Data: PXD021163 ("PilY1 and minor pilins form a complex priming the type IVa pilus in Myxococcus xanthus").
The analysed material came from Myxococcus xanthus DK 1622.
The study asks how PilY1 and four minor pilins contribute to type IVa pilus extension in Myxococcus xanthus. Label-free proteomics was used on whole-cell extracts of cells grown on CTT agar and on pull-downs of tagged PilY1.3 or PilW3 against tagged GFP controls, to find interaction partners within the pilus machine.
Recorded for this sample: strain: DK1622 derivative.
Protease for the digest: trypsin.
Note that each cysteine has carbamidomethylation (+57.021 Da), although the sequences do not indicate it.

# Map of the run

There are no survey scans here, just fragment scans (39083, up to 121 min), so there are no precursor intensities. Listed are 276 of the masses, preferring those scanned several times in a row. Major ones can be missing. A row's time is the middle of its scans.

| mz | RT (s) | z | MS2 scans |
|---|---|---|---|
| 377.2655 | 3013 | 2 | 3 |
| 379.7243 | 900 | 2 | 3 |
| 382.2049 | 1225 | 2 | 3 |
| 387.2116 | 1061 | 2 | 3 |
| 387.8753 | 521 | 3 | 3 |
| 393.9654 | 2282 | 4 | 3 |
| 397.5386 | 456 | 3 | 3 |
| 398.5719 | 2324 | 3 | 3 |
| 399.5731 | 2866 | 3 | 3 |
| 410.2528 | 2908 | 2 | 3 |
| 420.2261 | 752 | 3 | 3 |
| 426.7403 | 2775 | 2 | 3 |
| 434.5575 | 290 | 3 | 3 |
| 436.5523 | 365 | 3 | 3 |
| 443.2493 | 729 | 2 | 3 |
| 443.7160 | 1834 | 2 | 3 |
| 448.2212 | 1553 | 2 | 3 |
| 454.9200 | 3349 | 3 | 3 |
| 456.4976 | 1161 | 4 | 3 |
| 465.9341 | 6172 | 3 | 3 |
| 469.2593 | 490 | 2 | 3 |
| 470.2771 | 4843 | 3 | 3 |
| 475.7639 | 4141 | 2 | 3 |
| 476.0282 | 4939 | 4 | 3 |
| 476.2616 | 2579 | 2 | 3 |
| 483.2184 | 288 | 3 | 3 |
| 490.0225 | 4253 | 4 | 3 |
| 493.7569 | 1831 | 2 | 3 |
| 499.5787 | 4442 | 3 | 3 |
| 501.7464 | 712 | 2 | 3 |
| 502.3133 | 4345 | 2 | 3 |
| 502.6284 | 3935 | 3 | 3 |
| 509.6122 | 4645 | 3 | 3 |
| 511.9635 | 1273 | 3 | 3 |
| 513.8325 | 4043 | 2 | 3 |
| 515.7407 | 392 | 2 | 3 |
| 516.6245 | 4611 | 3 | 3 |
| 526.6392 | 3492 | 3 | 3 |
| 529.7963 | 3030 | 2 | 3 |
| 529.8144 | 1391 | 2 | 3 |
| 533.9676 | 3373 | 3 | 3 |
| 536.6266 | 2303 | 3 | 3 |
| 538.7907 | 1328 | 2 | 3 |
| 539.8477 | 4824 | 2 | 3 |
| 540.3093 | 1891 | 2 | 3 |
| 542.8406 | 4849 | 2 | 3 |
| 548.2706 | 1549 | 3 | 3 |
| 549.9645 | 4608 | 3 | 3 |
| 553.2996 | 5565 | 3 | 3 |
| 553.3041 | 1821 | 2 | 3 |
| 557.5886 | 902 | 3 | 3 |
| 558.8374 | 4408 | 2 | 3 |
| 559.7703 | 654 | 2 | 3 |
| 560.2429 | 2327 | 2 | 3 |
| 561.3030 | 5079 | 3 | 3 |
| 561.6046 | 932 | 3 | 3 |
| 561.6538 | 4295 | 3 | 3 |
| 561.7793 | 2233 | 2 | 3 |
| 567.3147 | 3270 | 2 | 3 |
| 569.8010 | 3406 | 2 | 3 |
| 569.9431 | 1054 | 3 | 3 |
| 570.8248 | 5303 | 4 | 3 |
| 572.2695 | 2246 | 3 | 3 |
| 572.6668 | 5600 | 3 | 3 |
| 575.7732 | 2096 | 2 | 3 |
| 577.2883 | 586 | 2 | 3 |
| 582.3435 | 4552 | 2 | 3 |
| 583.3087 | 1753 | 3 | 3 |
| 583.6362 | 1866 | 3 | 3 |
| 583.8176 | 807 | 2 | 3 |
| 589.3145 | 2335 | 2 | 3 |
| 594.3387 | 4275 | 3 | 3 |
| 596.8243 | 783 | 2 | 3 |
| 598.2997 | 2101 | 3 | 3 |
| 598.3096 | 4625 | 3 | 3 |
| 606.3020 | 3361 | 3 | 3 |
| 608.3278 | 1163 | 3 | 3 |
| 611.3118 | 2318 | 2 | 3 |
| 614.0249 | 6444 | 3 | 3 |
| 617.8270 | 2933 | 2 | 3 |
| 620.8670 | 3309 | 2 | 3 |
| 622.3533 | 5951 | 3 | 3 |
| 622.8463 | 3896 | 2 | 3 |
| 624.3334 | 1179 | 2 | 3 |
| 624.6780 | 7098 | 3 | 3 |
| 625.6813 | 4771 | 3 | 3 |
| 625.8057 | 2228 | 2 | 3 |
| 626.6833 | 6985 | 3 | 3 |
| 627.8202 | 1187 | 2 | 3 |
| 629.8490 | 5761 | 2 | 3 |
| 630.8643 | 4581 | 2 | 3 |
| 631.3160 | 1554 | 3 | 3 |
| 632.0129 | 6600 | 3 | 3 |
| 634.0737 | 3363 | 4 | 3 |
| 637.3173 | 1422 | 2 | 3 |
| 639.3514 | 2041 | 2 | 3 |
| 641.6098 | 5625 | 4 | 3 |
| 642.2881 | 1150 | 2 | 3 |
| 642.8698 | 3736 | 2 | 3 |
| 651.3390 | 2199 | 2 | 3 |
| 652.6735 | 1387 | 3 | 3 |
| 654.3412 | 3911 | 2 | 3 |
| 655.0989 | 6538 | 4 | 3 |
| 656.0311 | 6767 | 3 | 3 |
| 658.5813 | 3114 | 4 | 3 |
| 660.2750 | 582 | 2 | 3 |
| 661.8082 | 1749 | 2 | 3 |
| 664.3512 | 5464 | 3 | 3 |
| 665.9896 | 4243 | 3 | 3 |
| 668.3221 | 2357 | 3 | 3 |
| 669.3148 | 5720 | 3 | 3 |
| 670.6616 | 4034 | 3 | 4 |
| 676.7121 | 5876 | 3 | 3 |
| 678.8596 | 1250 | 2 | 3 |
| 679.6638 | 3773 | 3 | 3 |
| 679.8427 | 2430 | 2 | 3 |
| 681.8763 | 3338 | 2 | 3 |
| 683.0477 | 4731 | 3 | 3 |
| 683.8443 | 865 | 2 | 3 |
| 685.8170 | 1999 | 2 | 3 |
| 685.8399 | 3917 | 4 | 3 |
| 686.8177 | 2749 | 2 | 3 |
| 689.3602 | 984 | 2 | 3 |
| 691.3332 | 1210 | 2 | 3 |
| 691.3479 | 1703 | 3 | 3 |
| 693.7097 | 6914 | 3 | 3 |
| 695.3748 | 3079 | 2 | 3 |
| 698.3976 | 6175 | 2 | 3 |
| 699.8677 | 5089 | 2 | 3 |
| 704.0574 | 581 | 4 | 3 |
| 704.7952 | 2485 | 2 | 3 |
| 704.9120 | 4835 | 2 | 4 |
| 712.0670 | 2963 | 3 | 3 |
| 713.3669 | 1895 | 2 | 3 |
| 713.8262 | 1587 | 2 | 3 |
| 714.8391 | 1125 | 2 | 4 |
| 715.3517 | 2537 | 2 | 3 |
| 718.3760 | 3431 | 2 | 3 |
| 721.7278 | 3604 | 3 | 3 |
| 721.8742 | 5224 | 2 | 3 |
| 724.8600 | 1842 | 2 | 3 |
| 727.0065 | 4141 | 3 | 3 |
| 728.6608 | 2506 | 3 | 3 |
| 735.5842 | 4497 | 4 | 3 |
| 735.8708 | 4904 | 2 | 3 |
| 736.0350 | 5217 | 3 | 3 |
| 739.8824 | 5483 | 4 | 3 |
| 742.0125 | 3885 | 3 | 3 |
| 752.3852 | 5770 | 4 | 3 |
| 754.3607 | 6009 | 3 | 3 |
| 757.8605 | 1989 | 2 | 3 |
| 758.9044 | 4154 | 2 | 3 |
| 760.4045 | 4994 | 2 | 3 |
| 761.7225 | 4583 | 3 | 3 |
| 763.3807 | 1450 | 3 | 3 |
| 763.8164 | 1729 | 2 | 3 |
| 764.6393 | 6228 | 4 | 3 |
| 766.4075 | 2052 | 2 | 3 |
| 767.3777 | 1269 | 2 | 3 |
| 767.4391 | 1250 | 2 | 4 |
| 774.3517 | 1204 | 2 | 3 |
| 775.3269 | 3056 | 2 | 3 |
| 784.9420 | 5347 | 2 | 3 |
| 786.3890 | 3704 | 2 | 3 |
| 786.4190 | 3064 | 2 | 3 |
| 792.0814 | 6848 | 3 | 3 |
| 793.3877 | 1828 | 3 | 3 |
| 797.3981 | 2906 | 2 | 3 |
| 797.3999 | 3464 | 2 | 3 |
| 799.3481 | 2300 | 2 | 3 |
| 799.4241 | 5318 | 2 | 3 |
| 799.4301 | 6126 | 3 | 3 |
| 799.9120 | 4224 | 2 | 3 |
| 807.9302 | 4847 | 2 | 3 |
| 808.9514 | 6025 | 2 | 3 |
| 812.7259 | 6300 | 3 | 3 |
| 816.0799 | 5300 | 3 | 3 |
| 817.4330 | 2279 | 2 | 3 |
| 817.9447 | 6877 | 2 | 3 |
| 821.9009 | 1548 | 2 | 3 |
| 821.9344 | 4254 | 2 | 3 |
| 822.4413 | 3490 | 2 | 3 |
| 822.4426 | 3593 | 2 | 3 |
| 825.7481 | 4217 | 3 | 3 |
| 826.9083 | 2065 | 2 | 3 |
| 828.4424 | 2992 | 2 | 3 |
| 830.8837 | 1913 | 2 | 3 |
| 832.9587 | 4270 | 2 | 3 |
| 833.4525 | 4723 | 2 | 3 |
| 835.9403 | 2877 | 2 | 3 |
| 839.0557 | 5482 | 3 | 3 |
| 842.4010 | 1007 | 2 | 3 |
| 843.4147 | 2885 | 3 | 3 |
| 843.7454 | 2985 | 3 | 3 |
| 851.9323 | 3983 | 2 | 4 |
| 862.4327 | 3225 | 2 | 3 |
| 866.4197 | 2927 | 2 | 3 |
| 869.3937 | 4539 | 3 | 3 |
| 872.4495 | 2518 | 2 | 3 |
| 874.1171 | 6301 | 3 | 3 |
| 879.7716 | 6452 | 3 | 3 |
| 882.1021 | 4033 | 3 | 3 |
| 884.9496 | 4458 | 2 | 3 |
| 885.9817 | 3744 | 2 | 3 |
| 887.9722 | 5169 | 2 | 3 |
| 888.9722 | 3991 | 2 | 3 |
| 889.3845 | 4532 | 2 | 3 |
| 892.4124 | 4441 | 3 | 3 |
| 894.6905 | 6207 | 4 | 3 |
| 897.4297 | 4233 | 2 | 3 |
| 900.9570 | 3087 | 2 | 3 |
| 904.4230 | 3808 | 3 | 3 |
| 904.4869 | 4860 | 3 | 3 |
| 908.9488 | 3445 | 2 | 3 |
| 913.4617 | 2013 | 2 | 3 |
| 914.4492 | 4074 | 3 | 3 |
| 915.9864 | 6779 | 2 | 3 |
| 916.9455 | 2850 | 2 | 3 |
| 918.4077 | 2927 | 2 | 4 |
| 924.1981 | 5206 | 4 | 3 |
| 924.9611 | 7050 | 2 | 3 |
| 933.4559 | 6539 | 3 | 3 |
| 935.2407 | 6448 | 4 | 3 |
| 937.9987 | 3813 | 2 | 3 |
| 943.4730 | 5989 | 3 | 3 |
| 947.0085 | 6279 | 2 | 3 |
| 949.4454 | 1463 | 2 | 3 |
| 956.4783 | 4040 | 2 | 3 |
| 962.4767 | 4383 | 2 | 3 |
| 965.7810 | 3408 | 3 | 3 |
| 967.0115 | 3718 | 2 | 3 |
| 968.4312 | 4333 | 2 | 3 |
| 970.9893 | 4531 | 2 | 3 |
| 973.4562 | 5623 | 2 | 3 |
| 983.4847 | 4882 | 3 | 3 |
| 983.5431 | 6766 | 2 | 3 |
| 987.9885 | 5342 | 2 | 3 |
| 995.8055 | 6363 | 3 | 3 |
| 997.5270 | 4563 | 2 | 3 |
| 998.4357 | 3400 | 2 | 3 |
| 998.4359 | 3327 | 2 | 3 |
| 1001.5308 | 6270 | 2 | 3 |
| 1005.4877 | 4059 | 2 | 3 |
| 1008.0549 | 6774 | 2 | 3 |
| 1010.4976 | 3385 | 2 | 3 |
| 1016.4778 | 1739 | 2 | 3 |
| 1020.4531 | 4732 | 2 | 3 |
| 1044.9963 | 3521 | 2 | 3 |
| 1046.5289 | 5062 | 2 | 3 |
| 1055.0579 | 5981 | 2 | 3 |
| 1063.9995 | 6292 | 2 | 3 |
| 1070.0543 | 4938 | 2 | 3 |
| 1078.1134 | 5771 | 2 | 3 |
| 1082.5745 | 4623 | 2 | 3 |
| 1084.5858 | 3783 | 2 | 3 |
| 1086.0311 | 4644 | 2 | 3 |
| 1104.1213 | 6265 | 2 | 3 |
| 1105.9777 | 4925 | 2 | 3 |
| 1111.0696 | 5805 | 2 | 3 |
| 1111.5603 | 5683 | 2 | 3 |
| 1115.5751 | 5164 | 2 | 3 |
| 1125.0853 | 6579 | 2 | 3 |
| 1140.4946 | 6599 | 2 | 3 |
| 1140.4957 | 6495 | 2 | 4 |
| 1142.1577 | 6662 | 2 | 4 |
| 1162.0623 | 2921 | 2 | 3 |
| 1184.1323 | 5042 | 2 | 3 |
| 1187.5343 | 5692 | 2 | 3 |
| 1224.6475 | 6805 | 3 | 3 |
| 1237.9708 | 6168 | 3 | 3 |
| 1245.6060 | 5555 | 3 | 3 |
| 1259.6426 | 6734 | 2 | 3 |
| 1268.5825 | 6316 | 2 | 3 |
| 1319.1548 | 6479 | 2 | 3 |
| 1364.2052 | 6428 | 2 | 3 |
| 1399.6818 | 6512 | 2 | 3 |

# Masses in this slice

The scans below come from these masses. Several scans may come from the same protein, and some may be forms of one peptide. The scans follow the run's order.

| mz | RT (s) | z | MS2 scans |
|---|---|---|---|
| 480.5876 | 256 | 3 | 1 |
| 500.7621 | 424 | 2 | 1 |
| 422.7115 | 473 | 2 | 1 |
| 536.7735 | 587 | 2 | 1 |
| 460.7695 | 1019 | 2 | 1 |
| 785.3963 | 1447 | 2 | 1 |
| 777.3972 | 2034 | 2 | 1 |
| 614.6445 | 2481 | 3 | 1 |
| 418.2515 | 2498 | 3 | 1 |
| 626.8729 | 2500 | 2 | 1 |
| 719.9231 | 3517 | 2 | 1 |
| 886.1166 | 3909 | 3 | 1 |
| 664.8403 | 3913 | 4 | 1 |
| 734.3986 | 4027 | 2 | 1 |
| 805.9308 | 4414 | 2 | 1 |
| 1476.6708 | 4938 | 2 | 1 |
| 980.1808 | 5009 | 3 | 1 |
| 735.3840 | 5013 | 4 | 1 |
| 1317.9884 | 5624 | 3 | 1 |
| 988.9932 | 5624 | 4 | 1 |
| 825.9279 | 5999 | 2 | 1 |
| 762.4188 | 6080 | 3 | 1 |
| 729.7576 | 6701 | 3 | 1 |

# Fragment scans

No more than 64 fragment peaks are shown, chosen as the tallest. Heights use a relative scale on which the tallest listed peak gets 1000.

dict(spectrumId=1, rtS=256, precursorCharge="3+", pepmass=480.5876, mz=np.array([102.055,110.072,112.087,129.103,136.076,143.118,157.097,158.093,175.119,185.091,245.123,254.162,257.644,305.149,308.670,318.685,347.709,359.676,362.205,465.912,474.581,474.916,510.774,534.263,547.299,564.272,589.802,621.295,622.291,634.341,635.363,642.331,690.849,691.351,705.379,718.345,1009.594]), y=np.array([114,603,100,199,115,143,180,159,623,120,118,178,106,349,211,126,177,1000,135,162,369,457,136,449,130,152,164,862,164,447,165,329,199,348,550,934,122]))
Peptide call: RRPPSGAPSGGTGSR, confident
Peak assignments: 175.119 [y1]; 534.263 [y6]; 621.295 [y7]; 718.345 [y8]; 359.676 [y8²⁺]; 564.272 [y13²⁺]; 642.331 [y14²⁺]; 254.162 [b4²⁺]; 510.774 [b11²⁺]; 589.802 [b13²⁺]; 158.093 [y1-NH3]; 245.123 [y2-NH3]; 634.341 [b6-NH3]; 705.379 [b7-NH3]; 474.581 [p-H2O³⁺]; 474.916 [p-NH3³⁺]; 157.097 [internal PS-CO]; 185.091 [internal PS]; 112.087 [R-NH3 immonium]

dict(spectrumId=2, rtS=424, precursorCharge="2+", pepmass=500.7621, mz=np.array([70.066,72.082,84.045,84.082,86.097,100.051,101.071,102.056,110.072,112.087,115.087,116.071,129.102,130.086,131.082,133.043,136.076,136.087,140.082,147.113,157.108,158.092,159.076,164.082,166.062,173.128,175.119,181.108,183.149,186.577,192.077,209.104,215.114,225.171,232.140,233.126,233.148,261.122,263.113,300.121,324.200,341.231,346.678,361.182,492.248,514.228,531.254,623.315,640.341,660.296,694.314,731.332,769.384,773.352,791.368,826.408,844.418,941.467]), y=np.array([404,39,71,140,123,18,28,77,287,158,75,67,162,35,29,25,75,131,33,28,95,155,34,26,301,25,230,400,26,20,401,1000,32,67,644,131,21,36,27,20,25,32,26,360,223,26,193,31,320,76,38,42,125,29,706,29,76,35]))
Peptide call: RLAPSDEGR, confident
Peak assignments: 175.119 [y1]; 232.140 [y2]; 361.182 [y3]; 660.296 [y6]; 731.332 [y7]; 844.418 [y8]; 341.231 [b3]; 640.341 [b6]; 769.384 [b7]; 826.408 [b8]; 157.108 [y1-H2O]; 158.092 [y1-NH3]; 215.114 [y2-NH3]; 324.200 [b3-NH3]; 623.315 [b6-NH3]; 492.248 [p-NH3²⁺]; 300.121 [internal PSD]; 70.066 [P immonium]; 84.045 [E-H2O immonium]; 86.097 [L/I immonium]; 102.056 [E immonium]; 112.087 [R-NH3 immonium]

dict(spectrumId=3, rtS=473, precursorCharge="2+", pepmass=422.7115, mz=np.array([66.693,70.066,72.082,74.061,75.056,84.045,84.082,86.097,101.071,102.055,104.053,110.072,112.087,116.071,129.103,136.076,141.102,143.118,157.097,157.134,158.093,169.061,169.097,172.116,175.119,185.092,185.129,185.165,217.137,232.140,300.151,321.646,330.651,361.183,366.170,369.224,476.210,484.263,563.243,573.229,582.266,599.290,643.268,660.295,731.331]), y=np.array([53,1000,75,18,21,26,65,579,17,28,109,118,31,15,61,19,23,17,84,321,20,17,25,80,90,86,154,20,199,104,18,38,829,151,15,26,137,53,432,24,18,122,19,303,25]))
Against scan 2, this peptide measures about 156.10 Da lighter. Recurring here: scan 2's y1, y2, y3, y6 and y7. Shifted by that mass: scan 2's b3 to 185.129 (b2 here).
Peptide call: LAPSDEGR, confident
Peak assignments: 175.119 [y1]; 232.140 [y2]; 361.183 [y3]; 476.210 [y4]; 563.243 [y5]; 660.295 [y6]; 330.651 [y6²⁺]; 731.331 [y7]; 366.170 [y7²⁺]; 185.129 [b2]; 158.093 [y1-NH3]; 643.268 [y6-NH3]; 321.646 [y6-H2O²⁺]; 157.134 [a2]; 141.102 [internal AP-CO]; 157.097 [internal PS-CO]; 169.097 [internal AP]; 185.092 [internal PS]; 70.066 [P immonium]; 84.045 [E-H2O immonium]; 86.097 [L/I immonium]; 102.055 [E immonium]; 112.087 [R-NH3 immonium]

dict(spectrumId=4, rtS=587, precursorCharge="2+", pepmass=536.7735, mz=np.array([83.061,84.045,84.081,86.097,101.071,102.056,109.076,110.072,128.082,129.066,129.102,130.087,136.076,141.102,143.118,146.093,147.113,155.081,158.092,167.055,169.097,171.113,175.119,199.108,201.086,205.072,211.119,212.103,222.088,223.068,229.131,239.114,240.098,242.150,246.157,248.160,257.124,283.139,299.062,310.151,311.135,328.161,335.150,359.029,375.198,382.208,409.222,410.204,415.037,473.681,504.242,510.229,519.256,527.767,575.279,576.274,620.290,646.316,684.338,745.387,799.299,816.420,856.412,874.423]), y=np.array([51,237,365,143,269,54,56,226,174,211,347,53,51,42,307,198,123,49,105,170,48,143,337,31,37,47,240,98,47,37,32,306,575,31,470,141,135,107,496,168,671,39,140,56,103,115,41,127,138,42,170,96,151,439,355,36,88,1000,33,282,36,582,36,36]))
Peptide call: QQAVAAEEAR, confident
Peak assignments: 175.119 [y1]; 246.157 [y2]; 375.198 [y3]; 504.242 [y4]; 575.279 [y5]; 646.316 [y6]; 745.387 [y7]; 816.420 [y8]; 257.124 [b2]; 328.161 [b3]; 158.092 [y1-NH3]; 239.114 [b2-H2O]; 240.098 [b2-NH3]; 310.151 [b3-H2O]; 311.135 [b3-NH3]; 409.222 [b4-H2O]; 410.204 [b4-NH3]; 101.071 [a1]; 229.131 [a2]; 527.767 [p-H2O²⁺]; 143.118 [internal AV-CO]; 171.113 [internal AV]; 201.086 [internal AE]; 242.150 [internal AVA]; 84.045 [E-H2O immonium]; 102.056 [E immonium]

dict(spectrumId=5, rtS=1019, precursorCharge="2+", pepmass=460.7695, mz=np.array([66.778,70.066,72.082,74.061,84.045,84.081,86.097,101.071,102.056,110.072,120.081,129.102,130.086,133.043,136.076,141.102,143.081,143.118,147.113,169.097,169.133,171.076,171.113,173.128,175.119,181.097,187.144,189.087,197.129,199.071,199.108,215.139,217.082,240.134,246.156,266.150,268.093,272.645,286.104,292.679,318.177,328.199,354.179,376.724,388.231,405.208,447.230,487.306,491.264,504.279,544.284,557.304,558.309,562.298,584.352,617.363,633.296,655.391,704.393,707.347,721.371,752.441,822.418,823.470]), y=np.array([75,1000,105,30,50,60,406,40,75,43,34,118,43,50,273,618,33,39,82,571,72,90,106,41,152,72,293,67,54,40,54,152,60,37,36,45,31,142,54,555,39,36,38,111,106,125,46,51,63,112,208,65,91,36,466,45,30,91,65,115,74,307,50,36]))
Peptide call: PAPAPVAAAR, confident
Peak assignments: 175.119 [y1]; 246.156 [y2]; 388.231 [y4]; 584.352 [y6]; 292.679 [y6²⁺]; 655.391 [y7]; 328.199 [y7²⁺]; 752.441 [y8]; 376.724 [y8²⁺]; 169.097 [b2]; 266.150 [b3]; 141.102 [a2]; 143.081 [internal AA]; 143.118 [internal VA-CO]; 169.133 [internal PV-CO]; 171.113 [internal VA]; 197.129 [internal PV]; 240.134 [internal APA]; 70.066 [P immonium]; 72.082 [V immonium]

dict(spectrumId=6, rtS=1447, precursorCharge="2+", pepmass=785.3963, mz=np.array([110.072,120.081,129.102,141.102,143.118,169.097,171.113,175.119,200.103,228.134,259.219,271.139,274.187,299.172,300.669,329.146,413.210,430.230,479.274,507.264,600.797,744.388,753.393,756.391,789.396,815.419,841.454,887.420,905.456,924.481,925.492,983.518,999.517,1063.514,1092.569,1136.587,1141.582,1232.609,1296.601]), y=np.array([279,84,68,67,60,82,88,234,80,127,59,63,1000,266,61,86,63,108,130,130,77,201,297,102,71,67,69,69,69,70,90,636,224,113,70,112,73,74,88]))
Peptide call: GLQAHGTAM[+15.9949]GVAADVR, fairly confident
Peak assignments: 175.119 [y1]; 274.187 [y2]; 905.456 [y9]; 1063.514 [y11]; 600.797 [y12²⁺]; 171.113 [b2]; 299.172 [b3]; 507.264 [b5]; 1296.601 [b14]; 841.454 [y9-CH4SO]; 999.517 [y11-CH4SO]; 1136.587 [y12-CH4SO]; 1232.609 [b14-CH4SO]; 143.118 [a2]; 479.274 [a5]; 753.393 [p-CH4SO²⁺]; 200.103 [internal QA]; 228.134 [internal GVA]; 110.072 [H immonium]

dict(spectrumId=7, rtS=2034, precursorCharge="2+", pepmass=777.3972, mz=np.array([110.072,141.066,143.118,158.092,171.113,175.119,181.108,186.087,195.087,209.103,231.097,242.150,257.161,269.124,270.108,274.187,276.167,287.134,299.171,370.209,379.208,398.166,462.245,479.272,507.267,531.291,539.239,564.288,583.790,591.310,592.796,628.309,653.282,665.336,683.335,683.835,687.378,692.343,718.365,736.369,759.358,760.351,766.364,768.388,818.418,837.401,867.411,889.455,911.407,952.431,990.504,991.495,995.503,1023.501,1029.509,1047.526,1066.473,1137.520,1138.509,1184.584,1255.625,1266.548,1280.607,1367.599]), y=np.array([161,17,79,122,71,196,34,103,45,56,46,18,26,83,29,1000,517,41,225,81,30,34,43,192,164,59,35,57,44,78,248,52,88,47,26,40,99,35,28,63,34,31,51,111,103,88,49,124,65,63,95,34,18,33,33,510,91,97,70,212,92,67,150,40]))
Relative to scan 6, the neutral mass is about 16.00 Da lighter. Shared peaks include scan 6's b2, b3, b5, y1 and y2. Moved by the same mass, divided by the ion's charge: scan 6's b14 to 1280.607, y9 to 889.455, y11 to 1047.526, y12²⁺ to 592.796.
Peptide call: GLQAHGTAMGVAADVR, confident
Peak assignments: 175.119 [y1]; 274.187 [y2]; 531.291 [y5]; 687.378 [y7]; 818.418 [y8]; 889.455 [y9]; 990.504 [y10]; 1047.526 [y11]; 1184.584 [y12]; 592.796 [y12²⁺]; 1255.625 [y13]; 628.309 [y13²⁺]; 692.343 [y14²⁺]; 171.113 [b2]; 299.171 [b3]; 370.209 [b4]; 507.267 [b5]; 564.288 [b6]; 665.336 [b7]; 736.369 [b8]; 867.411 [b9]; 1023.501 [b11]; 1280.607 [b14]; 158.092 [y1-NH3]; 257.161 [y2-NH3]; 1029.509 [y11-H2O]; 583.790 [y12-H2O²⁺]; 683.335 [y14-H2O²⁺]; 683.835 [y14-NH3²⁺]; 718.365 [b8-H2O]; 143.118 [a2]; 479.272 [a5]; 995.503 [a11]; 768.388 [p-H2O²⁺]; 181.108 [internal AH-CO]; 195.087 [internal HG]; 209.103 [internal AH]; 242.150 [internal LQ]; 110.072 [H immonium]

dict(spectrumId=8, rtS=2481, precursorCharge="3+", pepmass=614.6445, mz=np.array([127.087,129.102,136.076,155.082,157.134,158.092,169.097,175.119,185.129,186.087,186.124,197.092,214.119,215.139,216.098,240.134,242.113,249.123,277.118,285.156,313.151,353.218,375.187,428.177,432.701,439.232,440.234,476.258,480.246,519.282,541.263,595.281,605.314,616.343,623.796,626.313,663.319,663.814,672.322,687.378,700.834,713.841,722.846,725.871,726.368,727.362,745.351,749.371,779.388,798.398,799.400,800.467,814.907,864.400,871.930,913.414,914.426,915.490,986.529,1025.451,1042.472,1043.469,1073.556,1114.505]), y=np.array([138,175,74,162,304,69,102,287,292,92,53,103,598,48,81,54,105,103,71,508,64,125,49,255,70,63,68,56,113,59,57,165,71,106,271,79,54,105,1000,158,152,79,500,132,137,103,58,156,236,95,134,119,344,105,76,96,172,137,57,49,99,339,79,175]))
Peptide call: VNAITPGPIDDTEGMRR, confident
Peak assignments: 175.119 [y1]; 519.282 [y4]; 749.371 [y6]; 375.187 [y6²⁺]; 864.400 [y7]; 432.701 [y7²⁺]; 595.281 [y10²⁺]; 623.796 [y11²⁺]; 672.322 [y12²⁺]; 722.846 [y13²⁺]; 779.388 [y14²⁺]; 814.907 [y15²⁺]; 871.930 [y16²⁺]; 214.119 [b2]; 285.156 [b3]; 158.092 [y1-NH3]; 663.319 [y12-H2O²⁺]; 663.814 [y12-NH3²⁺]; 713.841 [y13-H2O²⁺]; 197.092 [b2-NH3]; 186.124 [a2]; 127.087 [internal PG-CO]; 155.082 [internal PG]; 157.134 [internal AI-CO]; 185.129 [internal AI]; 186.087 [internal NA]; 215.139 [internal IT]; 480.246 [internal PGPID]

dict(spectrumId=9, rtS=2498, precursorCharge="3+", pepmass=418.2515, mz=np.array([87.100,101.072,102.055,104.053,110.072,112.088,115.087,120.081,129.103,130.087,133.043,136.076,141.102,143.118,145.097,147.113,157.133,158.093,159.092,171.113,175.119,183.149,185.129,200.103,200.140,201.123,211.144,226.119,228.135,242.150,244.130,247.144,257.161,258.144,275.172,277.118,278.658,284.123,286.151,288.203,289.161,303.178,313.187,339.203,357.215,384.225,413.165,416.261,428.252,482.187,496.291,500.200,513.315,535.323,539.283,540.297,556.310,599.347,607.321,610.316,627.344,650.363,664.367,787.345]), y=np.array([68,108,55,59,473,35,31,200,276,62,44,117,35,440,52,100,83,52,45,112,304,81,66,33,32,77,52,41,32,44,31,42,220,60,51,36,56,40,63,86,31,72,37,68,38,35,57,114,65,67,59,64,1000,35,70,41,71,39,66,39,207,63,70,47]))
Peptide call: DKLAQALPLQR, confident
Peak assignments: 175.119 [y1]; 303.178 [y2]; 416.261 [y3]; 513.315 [y4]; 257.161 [y4²⁺]; 244.130 [b2]; 357.215 [b3]; 428.252 [b4]; 556.310 [b5]; 278.658 [b5²⁺]; 627.344 [b6]; 158.093 [y1-NH3]; 286.151 [y2-NH3]; 496.291 [y4-NH3]; 226.119 [b2-H2O]; 339.203 [b3-H2O]; 539.283 [b5-NH3]; 610.316 [b6-NH3]; 157.133 [internal LA-CO]; 183.149 [internal LP-CO]; 185.129 [internal LA]; 200.103 [internal AQ]; 211.144 [internal LP]; 242.150 [internal LQ]; 313.187 [internal LAQ]; 384.225 [internal LAQA]; 101.072 [Q immonium]; 112.088 [R-NH3 immonium]

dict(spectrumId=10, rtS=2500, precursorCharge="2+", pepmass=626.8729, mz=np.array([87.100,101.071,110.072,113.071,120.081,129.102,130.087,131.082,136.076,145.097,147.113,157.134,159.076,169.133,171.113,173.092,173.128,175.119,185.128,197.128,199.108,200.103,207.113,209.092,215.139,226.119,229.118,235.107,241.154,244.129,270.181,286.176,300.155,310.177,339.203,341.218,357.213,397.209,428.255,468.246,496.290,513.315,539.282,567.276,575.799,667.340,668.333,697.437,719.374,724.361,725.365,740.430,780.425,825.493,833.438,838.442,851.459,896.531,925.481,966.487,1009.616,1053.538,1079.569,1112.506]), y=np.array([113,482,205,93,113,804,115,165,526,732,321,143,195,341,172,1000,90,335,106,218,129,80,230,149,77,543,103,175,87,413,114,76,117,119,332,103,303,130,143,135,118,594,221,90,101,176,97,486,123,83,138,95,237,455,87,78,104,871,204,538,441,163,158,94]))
Same neutral mass as scan 9, in a different charge state and at about the same time. Recurring here: scan 9's b2, b3, b4, y1 and y4.
Peptide call: DKLAQALPLQR, confident
Peak assignments: 175.119 [y1]; 513.315 [y4]; 697.437 [y6]; 825.493 [y7]; 896.531 [y8]; 1009.616 [y9]; 244.129 [b2]; 357.213 [b3]; 428.255 [b4]; 740.430 [b7]; 496.290 [y4-NH3]; 226.119 [b2-H2O]; 339.203 [b3-H2O]; 539.282 [b5-NH3]; 101.071 [Q immonium]

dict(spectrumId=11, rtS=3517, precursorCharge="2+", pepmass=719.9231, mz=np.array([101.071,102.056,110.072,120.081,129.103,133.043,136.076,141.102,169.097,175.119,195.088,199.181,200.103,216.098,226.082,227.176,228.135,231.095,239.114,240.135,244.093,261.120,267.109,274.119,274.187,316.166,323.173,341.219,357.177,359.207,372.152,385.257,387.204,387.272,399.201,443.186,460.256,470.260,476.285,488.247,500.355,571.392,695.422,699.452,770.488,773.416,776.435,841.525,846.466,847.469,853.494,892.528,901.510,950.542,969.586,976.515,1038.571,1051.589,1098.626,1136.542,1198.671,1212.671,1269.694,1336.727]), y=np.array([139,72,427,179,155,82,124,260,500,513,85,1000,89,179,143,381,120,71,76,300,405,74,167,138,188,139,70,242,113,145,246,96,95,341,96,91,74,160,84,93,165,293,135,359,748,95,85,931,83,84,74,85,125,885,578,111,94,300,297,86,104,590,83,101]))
Peptide call: LINEQAAQAIIVR, confident
Peak assignments: 175.119 [y1]; 274.187 [y2]; 387.272 [y3]; 500.355 [y4]; 571.392 [y5]; 699.452 [y6]; 770.488 [y7]; 841.525 [y8]; 969.586 [y9]; 1098.626 [y10]; 1212.671 [y11]; 227.176 [b2]; 341.219 [b3]; 470.260 [b4]; 199.181 [a2]; 200.103 [internal QA]; 216.098 [internal NE-CO]; 226.082 [internal NE-H2O]; 228.135 [internal IN]; 244.093 [internal NE]; 357.177 [internal INE]; 372.152 [internal NEQ]; 399.201 [internal QAAQ]; 443.186 [internal NEQA]; 101.071 [Q immonium]; 102.056 [E immonium]

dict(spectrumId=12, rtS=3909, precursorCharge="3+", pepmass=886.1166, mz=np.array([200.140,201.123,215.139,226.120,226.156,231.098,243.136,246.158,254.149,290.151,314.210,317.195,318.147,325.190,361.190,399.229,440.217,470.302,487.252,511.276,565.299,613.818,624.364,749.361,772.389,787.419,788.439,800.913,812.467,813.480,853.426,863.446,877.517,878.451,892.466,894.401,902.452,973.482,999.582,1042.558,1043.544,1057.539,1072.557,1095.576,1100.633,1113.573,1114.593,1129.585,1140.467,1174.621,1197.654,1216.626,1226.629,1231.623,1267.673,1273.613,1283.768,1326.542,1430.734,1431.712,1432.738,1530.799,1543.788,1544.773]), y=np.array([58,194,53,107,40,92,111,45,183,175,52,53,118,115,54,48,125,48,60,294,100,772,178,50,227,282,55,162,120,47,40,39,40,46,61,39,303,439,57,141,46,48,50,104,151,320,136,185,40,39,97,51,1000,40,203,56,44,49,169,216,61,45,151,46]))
Peptide call: AKLEELQTEAPGYPGVADYLGHAAR, confident
Peak assignments: 246.158 [y2]; 317.195 [y3]; 511.276 [y5]; 624.364 [y6]; 787.419 [y7]; 902.452 [y8]; 973.482 [y9]; 487.252 [y9²⁺]; 1072.557 [y10]; 1129.585 [y11]; 565.299 [y11²⁺]; 1226.629 [y12]; 613.818 [y12²⁺]; 1543.788 [y15]; 772.389 [y15²⁺]; 1043.544 [y20²⁺]; 200.140 [b2]; 812.467 [b7]; 1042.558 [b9]; 1113.573 [b10]; 1267.673 [b12]; 1430.734 [b13]; 1095.576 [b10-H2O]; 215.139 [internal LE-CO]; 226.120 [internal APG]; 231.098 [internal TE]; 243.136 [internal LE]; 254.149 [internal PGV]; 318.147 [internal PGY]; 325.190 [internal PGVA]; 440.217 [internal PGVAD]

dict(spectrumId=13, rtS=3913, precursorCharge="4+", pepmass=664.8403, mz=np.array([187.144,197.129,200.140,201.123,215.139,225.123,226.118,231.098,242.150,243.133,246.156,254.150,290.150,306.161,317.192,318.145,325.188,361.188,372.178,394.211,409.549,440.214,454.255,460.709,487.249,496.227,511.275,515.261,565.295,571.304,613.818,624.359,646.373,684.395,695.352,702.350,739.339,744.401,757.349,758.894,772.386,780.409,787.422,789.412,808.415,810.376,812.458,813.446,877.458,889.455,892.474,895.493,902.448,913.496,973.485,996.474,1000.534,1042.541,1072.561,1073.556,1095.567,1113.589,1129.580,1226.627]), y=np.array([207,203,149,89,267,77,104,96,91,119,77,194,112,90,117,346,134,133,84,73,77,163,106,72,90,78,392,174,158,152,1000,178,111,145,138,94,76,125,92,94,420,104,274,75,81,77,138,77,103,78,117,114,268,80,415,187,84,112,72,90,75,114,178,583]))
Same neutral mass as scan 12, at another charge and at about the same time. The peaks in common include scan 12's y9, y9²⁺, y10, y11, y11²⁺, y12, y12²⁺ and y15²⁺.
Peptide call: AKLEELQTEAPGYPGVADYLGHAAR, confident
Peak assignments: 246.156 [y2]; 317.192 [y3]; 454.255 [y4]; 511.275 [y5]; 624.359 [y6]; 787.422 [y7]; 394.211 [y7²⁺]; 902.448 [y8]; 973.485 [y9]; 487.249 [y9²⁺]; 1072.561 [y10]; 1129.580 [y11]; 565.295 [y11²⁺]; 1226.627 [y12]; 613.818 [y12²⁺]; 409.549 [y12³⁺]; 695.352 [y13²⁺]; 772.386 [y15²⁺]; 515.261 [y15³⁺]; 200.140 [b2]; 571.304 [b5]; 684.395 [b6]; 812.458 [b7]; 913.496 [b8]; 1042.541 [b9]; 1113.589 [b10]; 1073.556 [b20²⁺]; 895.493 [b8-H2O]; 1095.567 [b10-H2O]; 215.139 [internal LE-CO]; 225.123 [internal LE-H2O]; 226.118 [internal APG]; 231.098 [internal TE]; 242.150 [internal LQ]; 243.133 [internal LE]; 254.150 [internal PGV]; 318.145 [internal PGY]; 325.188 [internal PGVA]; 372.178 [internal LEE]; 440.214 [internal PGVAD]

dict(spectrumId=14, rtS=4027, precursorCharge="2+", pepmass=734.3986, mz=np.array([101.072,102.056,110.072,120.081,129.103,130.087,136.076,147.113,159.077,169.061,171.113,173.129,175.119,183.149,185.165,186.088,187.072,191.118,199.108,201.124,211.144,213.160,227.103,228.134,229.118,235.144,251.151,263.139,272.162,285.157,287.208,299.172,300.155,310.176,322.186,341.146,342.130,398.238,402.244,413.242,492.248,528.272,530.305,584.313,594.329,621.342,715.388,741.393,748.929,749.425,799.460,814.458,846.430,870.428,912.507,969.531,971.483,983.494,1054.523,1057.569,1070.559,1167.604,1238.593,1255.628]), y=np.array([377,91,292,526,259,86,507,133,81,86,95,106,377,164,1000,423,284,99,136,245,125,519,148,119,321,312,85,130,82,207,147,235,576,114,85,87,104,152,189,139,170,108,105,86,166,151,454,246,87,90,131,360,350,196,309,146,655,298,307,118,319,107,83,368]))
Peptide call: VLGQVTEFGNLYK, confident
Peak assignments: 147.113 [y1]; 310.176 [y2]; 594.329 [y5]; 741.393 [y6]; 870.428 [y7]; 971.483 [y8]; 1070.559 [y9]; 1255.628 [y11]; 213.160 [b2]; 398.238 [b4]; 129.103 [y1-H2O]; 130.087 [y1-NH3]; 1238.593 [y11-NH3]; 185.165 [a2]; 285.157 [internal GQV]; 299.172 [internal LGQ]; 101.072 [Q immonium]; 102.056 [E immonium]; 120.081 [F immonium]; 136.076 [Y immonium]

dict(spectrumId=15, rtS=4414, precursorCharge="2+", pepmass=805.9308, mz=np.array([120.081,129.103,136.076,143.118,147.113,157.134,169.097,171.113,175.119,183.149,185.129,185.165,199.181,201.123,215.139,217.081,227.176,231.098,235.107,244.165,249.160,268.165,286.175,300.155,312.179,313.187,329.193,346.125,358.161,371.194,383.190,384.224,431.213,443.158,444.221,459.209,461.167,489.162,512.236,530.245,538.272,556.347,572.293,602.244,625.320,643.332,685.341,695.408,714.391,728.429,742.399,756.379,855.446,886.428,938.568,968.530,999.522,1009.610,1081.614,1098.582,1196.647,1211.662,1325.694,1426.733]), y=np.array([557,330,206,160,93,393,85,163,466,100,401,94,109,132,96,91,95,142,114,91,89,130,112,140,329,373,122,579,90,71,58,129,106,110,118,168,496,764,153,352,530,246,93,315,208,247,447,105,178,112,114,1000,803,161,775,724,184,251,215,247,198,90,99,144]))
Peptide call: AITEDILVAFPEHR, confident
Peak assignments: 175.119 [y1]; 312.179 [y2]; 538.272 [y4]; 685.341 [y5]; 756.379 [y6]; 855.446 [y7]; 968.530 [y8]; 1081.614 [y9]; 1196.647 [y10]; 1325.694 [y11]; 1426.733 [y12]; 185.129 [b2]; 286.175 [b3]; 530.245 [b5]; 643.332 [b6]; 268.165 [b3-H2O]; 512.236 [b5-H2O]; 625.320 [b6-H2O]; 157.134 [a2]; 143.118 [internal VA-CO]; 171.113 [internal VA]; 199.181 [internal IL-CO]; 215.139 [internal IT]; 227.176 [internal IL]; 231.098 [internal TE]; 346.125 [internal TED]; 358.161 [internal EDI]; 459.209 [internal ITED]; 120.081 [F immonium]

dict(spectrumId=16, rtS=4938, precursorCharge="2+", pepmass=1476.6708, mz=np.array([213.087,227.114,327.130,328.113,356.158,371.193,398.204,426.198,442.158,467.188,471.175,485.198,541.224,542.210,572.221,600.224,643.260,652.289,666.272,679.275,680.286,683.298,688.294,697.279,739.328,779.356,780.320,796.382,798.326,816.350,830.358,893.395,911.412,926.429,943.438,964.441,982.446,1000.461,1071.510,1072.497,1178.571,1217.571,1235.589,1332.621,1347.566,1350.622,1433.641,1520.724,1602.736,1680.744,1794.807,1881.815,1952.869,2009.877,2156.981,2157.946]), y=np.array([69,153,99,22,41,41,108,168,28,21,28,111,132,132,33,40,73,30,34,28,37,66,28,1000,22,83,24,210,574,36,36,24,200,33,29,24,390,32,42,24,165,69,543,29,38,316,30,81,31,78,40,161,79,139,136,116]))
Peptide call: not identified

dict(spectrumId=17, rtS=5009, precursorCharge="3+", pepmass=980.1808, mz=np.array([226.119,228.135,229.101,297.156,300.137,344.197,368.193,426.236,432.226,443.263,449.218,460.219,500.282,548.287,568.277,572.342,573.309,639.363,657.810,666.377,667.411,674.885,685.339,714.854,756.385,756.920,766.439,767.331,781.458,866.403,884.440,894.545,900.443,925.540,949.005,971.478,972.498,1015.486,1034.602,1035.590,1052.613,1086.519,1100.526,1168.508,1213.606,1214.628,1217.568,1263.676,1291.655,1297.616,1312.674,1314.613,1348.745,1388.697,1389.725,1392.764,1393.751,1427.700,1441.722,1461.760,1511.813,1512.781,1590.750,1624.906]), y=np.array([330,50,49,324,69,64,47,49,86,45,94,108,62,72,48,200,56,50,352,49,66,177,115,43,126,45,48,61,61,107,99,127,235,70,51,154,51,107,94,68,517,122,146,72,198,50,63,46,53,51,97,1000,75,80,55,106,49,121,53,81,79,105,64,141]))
Peptide call: KPGASLINISAPQAYLPMAMQAHVCAAK, fairly confident
Peak assignments: 449.218 [y4]; 548.287 [y5]; 685.339 [y6]; 756.385 [y7]; 884.440 [y8]; 1015.486 [y9]; 1086.519 [y10]; 1217.568 [y11]; 1314.613 [y12]; 657.810 [y12²⁺]; 1427.700 [y13]; 1590.750 [y14]; 667.411 [b7]; 781.458 [b8]; 894.545 [b9]; 1052.613 [b11]; 639.363 [b13²⁺]; 1348.745 [b14]; 674.885 [b14²⁺]; 1511.813 [b15]; 1624.906 [b16]; 1034.602 [b11-H2O]; 1035.590 [b11-NH3]; 666.377 [b14-NH3²⁺]; 226.119 [internal PQ]; 228.135 [internal IN]; 229.101 [internal PM]; 297.156 [internal APQ]; 300.137 [internal PMA]; 368.193 [internal APQA]; 426.236 [internal PGASL]; 460.219 [internal PQAY]

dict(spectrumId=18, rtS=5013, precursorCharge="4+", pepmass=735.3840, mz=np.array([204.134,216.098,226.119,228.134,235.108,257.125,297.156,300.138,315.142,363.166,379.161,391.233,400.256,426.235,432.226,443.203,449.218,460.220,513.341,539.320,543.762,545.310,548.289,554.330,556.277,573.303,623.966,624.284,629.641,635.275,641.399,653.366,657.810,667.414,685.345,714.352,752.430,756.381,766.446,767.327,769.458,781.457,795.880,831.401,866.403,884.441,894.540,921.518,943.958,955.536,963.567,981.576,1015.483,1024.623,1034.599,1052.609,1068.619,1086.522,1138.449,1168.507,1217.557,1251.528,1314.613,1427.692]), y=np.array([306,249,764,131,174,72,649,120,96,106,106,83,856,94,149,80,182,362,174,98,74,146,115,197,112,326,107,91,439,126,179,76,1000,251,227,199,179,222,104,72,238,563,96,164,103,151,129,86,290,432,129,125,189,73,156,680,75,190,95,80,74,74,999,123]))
The same neutral mass as scan 17, at another charge and at about the same time. The peaks in common include that scan's y7, y8, y9, y10, y11, y12, y12²⁺ and y13.
Peptide call: KPGASLINISAPQAYLPMAMQAHVCAAK, confident
Peak assignments: 449.218 [y4]; 548.289 [y5]; 685.345 [y6]; 756.381 [y7]; 884.441 [y8]; 1015.483 [y9]; 1086.522 [y10]; 543.762 [y10²⁺]; 1217.557 [y11]; 1314.613 [y12]; 657.810 [y12²⁺]; 1427.692 [y13]; 714.352 [y13²⁺]; 795.880 [y14²⁺]; 831.401 [y15²⁺]; 943.958 [y17²⁺]; 629.641 [y17³⁺]; 554.330 [b6]; 667.414 [b7]; 781.457 [b8]; 391.233 [b8²⁺]; 894.540 [b9]; 981.576 [b10]; 1052.609 [b11]; 963.567 [b10-H2O]; 1034.599 [b11-H2O]; 216.098 [internal GAS]; 226.119 [internal PQ]; 228.134 [internal IN]; 235.108 [internal AY]; 297.156 [internal APQ]; 300.138 [internal PMA]; 363.166 [internal QAY]; 426.235 [internal PGASL]; 460.220 [internal PQAY]; 539.320 [internal PGASLI]; 573.303 [internal PQAYL]

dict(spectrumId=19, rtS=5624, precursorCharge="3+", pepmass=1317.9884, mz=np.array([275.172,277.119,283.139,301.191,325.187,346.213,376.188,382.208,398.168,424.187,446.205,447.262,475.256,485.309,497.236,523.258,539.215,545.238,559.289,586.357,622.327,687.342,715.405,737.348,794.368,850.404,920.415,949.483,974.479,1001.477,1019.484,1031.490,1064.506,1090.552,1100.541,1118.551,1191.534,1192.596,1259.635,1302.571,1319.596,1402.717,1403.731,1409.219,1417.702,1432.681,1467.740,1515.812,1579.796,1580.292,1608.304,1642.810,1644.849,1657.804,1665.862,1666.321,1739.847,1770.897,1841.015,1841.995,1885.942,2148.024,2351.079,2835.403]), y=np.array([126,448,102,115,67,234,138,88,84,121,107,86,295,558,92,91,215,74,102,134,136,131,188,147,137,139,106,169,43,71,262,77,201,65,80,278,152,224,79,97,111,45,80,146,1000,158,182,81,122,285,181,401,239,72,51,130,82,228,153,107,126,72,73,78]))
Peptide call: VVFEFDGPQVPGYQLQYVDKPIIQCGSGDETPLAGK, confident
Peak assignments: 275.172 [y3]; 485.309 [y5]; 586.357 [y6]; 715.405 [y7]; 974.479 [y10]; 1031.490 [y11]; 1191.534 [y12]; 1319.596 [y13]; 1432.681 [y14]; 1642.810 [y16]; 1770.897 [y17]; 1885.942 [y18]; 1417.702 [y26²⁺]; 1579.796 [y29²⁺]; 1608.304 [y30²⁺]; 346.213 [b3]; 475.256 [b4]; 622.327 [b5]; 737.348 [b6]; 794.368 [b7]; 1019.484 [b9]; 1118.551 [b10]; 1302.571 [y13-NH3]; 1001.477 [b9-H2O]; 1100.541 [b10-H2O]; 447.262 [a4]; 1090.552 [a10]; 277.119 [internal FE]; 283.139 [internal GPQ]; 325.187 [internal PQV]; 376.188 [internal VFE]; 382.208 [internal GPQV]; 398.168 [internal DGPQ]; 424.187 [internal FEF]; 446.205 [internal PGYQ]; 523.258 [internal VFEF]; 539.215 [internal FEFD]; 559.289 [internal PGYQL]; 687.342 [internal PGYQLQ]; 1580.292 [y29²⁺+i]

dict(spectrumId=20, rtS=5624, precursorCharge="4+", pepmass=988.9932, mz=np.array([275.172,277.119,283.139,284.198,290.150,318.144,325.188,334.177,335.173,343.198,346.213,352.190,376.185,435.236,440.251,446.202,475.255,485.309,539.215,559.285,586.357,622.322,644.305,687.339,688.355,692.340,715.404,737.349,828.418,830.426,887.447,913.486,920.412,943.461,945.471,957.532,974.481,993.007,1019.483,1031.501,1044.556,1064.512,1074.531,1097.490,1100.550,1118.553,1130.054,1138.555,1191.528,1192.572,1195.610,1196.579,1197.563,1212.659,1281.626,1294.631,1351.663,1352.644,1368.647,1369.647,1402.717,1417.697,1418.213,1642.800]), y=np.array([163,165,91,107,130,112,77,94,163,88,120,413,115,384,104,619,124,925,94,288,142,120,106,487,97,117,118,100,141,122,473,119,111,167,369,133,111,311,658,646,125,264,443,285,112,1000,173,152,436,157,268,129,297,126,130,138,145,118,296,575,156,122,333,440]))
Peptide call: VVFEFDGPQVPGYQLQYVDKPIIQCGSGDETPLAGK isolated at M+1, fairly confident
Peak assignments: 275.172 [y3]; 485.309 [y5]; 586.357 [y6]; 715.404 [y7]; 830.426 [y8]; 887.447 [y9]; 974.481 [y10]; 1031.501 [y11]; 1191.528 [y12]; 1642.800 [y16]; 943.461 [y18²⁺]; 993.007 [y19²⁺]; 1074.531 [y20²⁺]; 1138.555 [y21²⁺]; 1417.697 [y26²⁺]; 945.471 [y26³⁺]; 346.213 [b3]; 475.255 [b4]; 622.322 [b5]; 737.349 [b6]; 1019.483 [b9]; 1118.553 [b10]; 1130.054 [y21-NH3²⁺]; 1100.550 [b10-H2O]; 277.119 [internal FE]; 283.139 [internal GPQ]; 318.144 [internal PGY]; 325.188 [internal PQV]; 343.198 [internal VDK]; 376.185 [internal VFE]; 440.251 [internal VDKP]; 446.202 [internal PGYQ]; 539.215 [internal FEFD]; 559.285 [internal PGYQL]

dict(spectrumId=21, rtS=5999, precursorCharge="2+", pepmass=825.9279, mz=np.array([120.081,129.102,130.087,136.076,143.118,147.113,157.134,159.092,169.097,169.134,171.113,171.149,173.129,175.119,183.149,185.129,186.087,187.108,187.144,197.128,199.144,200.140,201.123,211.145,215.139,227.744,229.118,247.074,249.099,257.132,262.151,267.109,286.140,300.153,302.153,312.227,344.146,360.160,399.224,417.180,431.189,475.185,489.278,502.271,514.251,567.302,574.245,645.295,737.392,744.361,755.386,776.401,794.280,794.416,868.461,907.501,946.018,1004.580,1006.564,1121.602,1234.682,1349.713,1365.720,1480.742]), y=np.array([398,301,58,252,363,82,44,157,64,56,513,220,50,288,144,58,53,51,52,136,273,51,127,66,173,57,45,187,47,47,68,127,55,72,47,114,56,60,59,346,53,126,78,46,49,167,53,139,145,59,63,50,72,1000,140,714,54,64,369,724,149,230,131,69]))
Peptide call: AVMDIDVLGTFNISR, confident
Peak assignments: 175.119 [y1]; 262.151 [y2]; 489.278 [y4]; 737.392 [y6]; 794.416 [y7]; 907.501 [y8]; 1006.564 [y9]; 1121.602 [y10]; 1234.682 [y11]; 1349.713 [y12]; 1480.742 [y13]; 171.113 [b2]; 302.153 [b3]; 417.180 [b4]; 645.295 [b6]; 744.361 [b7]; 776.401 [y7-H2O]; 143.118 [a2]; 173.129 [internal IS-CO]; 201.123 [internal IS]; 229.118 [internal DI]; 247.074 [internal MD]; 344.146 [internal DID]; 360.160 [internal MDI]; 475.185 [internal MDID]; 120.081 [F immonium]

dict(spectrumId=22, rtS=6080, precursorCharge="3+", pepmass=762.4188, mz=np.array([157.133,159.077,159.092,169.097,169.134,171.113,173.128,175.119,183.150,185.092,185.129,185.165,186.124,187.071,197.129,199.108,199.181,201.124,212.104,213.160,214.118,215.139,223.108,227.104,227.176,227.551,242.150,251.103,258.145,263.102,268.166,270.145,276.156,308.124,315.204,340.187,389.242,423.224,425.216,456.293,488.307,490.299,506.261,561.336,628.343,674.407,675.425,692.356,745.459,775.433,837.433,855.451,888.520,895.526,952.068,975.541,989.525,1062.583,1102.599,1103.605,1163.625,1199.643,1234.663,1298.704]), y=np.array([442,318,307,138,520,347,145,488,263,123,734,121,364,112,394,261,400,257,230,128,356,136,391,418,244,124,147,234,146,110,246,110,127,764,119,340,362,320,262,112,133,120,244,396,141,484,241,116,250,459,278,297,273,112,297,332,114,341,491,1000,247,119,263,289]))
Peptide call: LAEPELTTPVATSSLTWVLEK, fairly confident
Peak assignments: 276.156 [y2]; 389.242 [y3]; 488.307 [y4]; 775.433 [y6]; 888.520 [y7]; 975.541 [y8]; 1062.583 [y9]; 1163.625 [y10]; 1234.663 [y11]; 185.129 [b2]; 855.451 [b8]; 258.145 [y2-H2O]; 837.433 [b8-H2O]; 157.133 [a2]; 268.166 [internal PVA]; 340.187 [internal PEL]; 159.092 [W immonium]
Looks chimeric with: NPNVIFADCDFDEALATTLR, charge 3, m/z 761.36; its peaks: 175.119 [y1]; 212.104 [b2]; 425.216 [b4]; 490.299 [y4]; 561.336 [y5]; 745.459 [y7]; 989.525 [y9]

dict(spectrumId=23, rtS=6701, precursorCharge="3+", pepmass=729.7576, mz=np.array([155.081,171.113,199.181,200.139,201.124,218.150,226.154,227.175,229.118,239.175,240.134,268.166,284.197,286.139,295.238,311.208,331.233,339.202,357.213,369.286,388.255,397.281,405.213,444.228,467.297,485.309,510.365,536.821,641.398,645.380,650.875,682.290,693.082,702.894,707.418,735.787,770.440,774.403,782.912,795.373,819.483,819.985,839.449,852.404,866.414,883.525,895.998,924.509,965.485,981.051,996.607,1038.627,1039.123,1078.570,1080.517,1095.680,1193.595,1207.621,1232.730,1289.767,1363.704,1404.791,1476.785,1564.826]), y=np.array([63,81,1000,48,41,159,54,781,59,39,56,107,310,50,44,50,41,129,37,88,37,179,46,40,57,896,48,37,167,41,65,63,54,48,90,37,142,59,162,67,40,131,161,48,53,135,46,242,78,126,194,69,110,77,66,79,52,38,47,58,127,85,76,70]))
Peptide call: unassigned

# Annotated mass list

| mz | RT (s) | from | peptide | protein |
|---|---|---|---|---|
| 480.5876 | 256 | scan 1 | RRPPSGAPSGGTGSR | FHA domain protein (Q1D3F9) |
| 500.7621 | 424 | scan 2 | RLAPSDEGR | Oxidoreductase, short chain dehydrogenase/reductase family (Q1D048) |
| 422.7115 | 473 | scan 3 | LAPSDEGR | Oxidoreductase, short chain dehydrogenase/reductase family (Q1D048) |
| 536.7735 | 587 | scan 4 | QQAVAAEEAR | FHA domain protein (Q1D3F9) |
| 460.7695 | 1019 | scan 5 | PAPAPVAAAR | FHA domain protein (Q1D3F9) |
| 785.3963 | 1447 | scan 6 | GLQAHGTAM[+15.9949]GVAADVR | Oxidoreductase, short chain dehydrogenase/reductase family (Q1D048) |
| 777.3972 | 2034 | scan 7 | GLQAHGTAMGVAADVR | Oxidoreductase, short chain dehydrogenase/reductase family (Q1D048) |
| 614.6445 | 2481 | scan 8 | VNAITPGPIDDTEGMRR | Oxidoreductase, short chain dehydrogenase/reductase family (Q1D048) |
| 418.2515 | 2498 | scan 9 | DKLAQALPLQR | Oxidoreductase, short chain dehydrogenase/reductase family (Q1D048) |
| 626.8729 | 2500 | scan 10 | DKLAQALPLQR | Oxidoreductase, short chain dehydrogenase/reductase family (Q1D048) |
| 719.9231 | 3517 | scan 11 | LINEQAAQAIIVR | FHA domain protein (Q1D3F9) |
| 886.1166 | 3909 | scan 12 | AKLEELQTEAPGYPGVADYLGHAAR | FHA domain protein (Q1D3F9) |
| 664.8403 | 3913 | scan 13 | AKLEELQTEAPGYPGVADYLGHAAR | FHA domain protein (Q1D3F9) |
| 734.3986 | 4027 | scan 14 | VLGQVTEFGNLYK | FHA domain protein (Q1D3F9) |
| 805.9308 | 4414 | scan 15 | AITEDILVAFPEHR | FHA domain protein (Q1D3F9) |
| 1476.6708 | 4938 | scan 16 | unassigned | - |
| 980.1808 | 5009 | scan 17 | KPGASLINISAPQAYLPMAMQAHVCAAK | Oxidoreductase, short chain dehydrogenase/reductase family (Q1D048) |
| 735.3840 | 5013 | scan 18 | KPGASLINISAPQAYLPMAMQAHVCAAK | Oxidoreductase, short chain dehydrogenase/reductase family (Q1D048) |
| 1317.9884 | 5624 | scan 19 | VVFEFDGPQVPGYQLQYVDKPIIQCGSGDETPLAGK | Lipoprotein (Q1DEX4) |
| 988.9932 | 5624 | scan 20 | VVFEFDGPQVPGYQLQYVDKPIIQCGSGDETPLAGK isolated at M+1 | Lipoprotein (Q1DEX4) |
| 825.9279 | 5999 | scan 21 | AVMDIDVLGTFNISR | Oxidoreductase, short chain dehydrogenase/reductase family (Q1D048) |
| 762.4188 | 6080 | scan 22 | LAEPELTTPVATSSLTWVLEK | hemS |
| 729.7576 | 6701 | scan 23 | unassigned | - |

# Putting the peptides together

- Scans 1, 4, 5, 11, 12, 13, 14 and 15: 7 peptides of FHA domain protein (MXAN_4648, Q1D3F9). These scans cover residues 13-27, 37-46, 226-235, 265-289, 361-374, 378-390 and 437-449 of its 581 residues.
- Scans 2, 3, 6, 7, 8, 9, 10, 17, 18 and 21: 7 peptides of Oxidoreductase, short chain dehydrogenase/reductase family (MXAN_5838, Q1D048). These scans cover residues 56-71, 115-129, 137-164 and 185-220 of its 267 residues.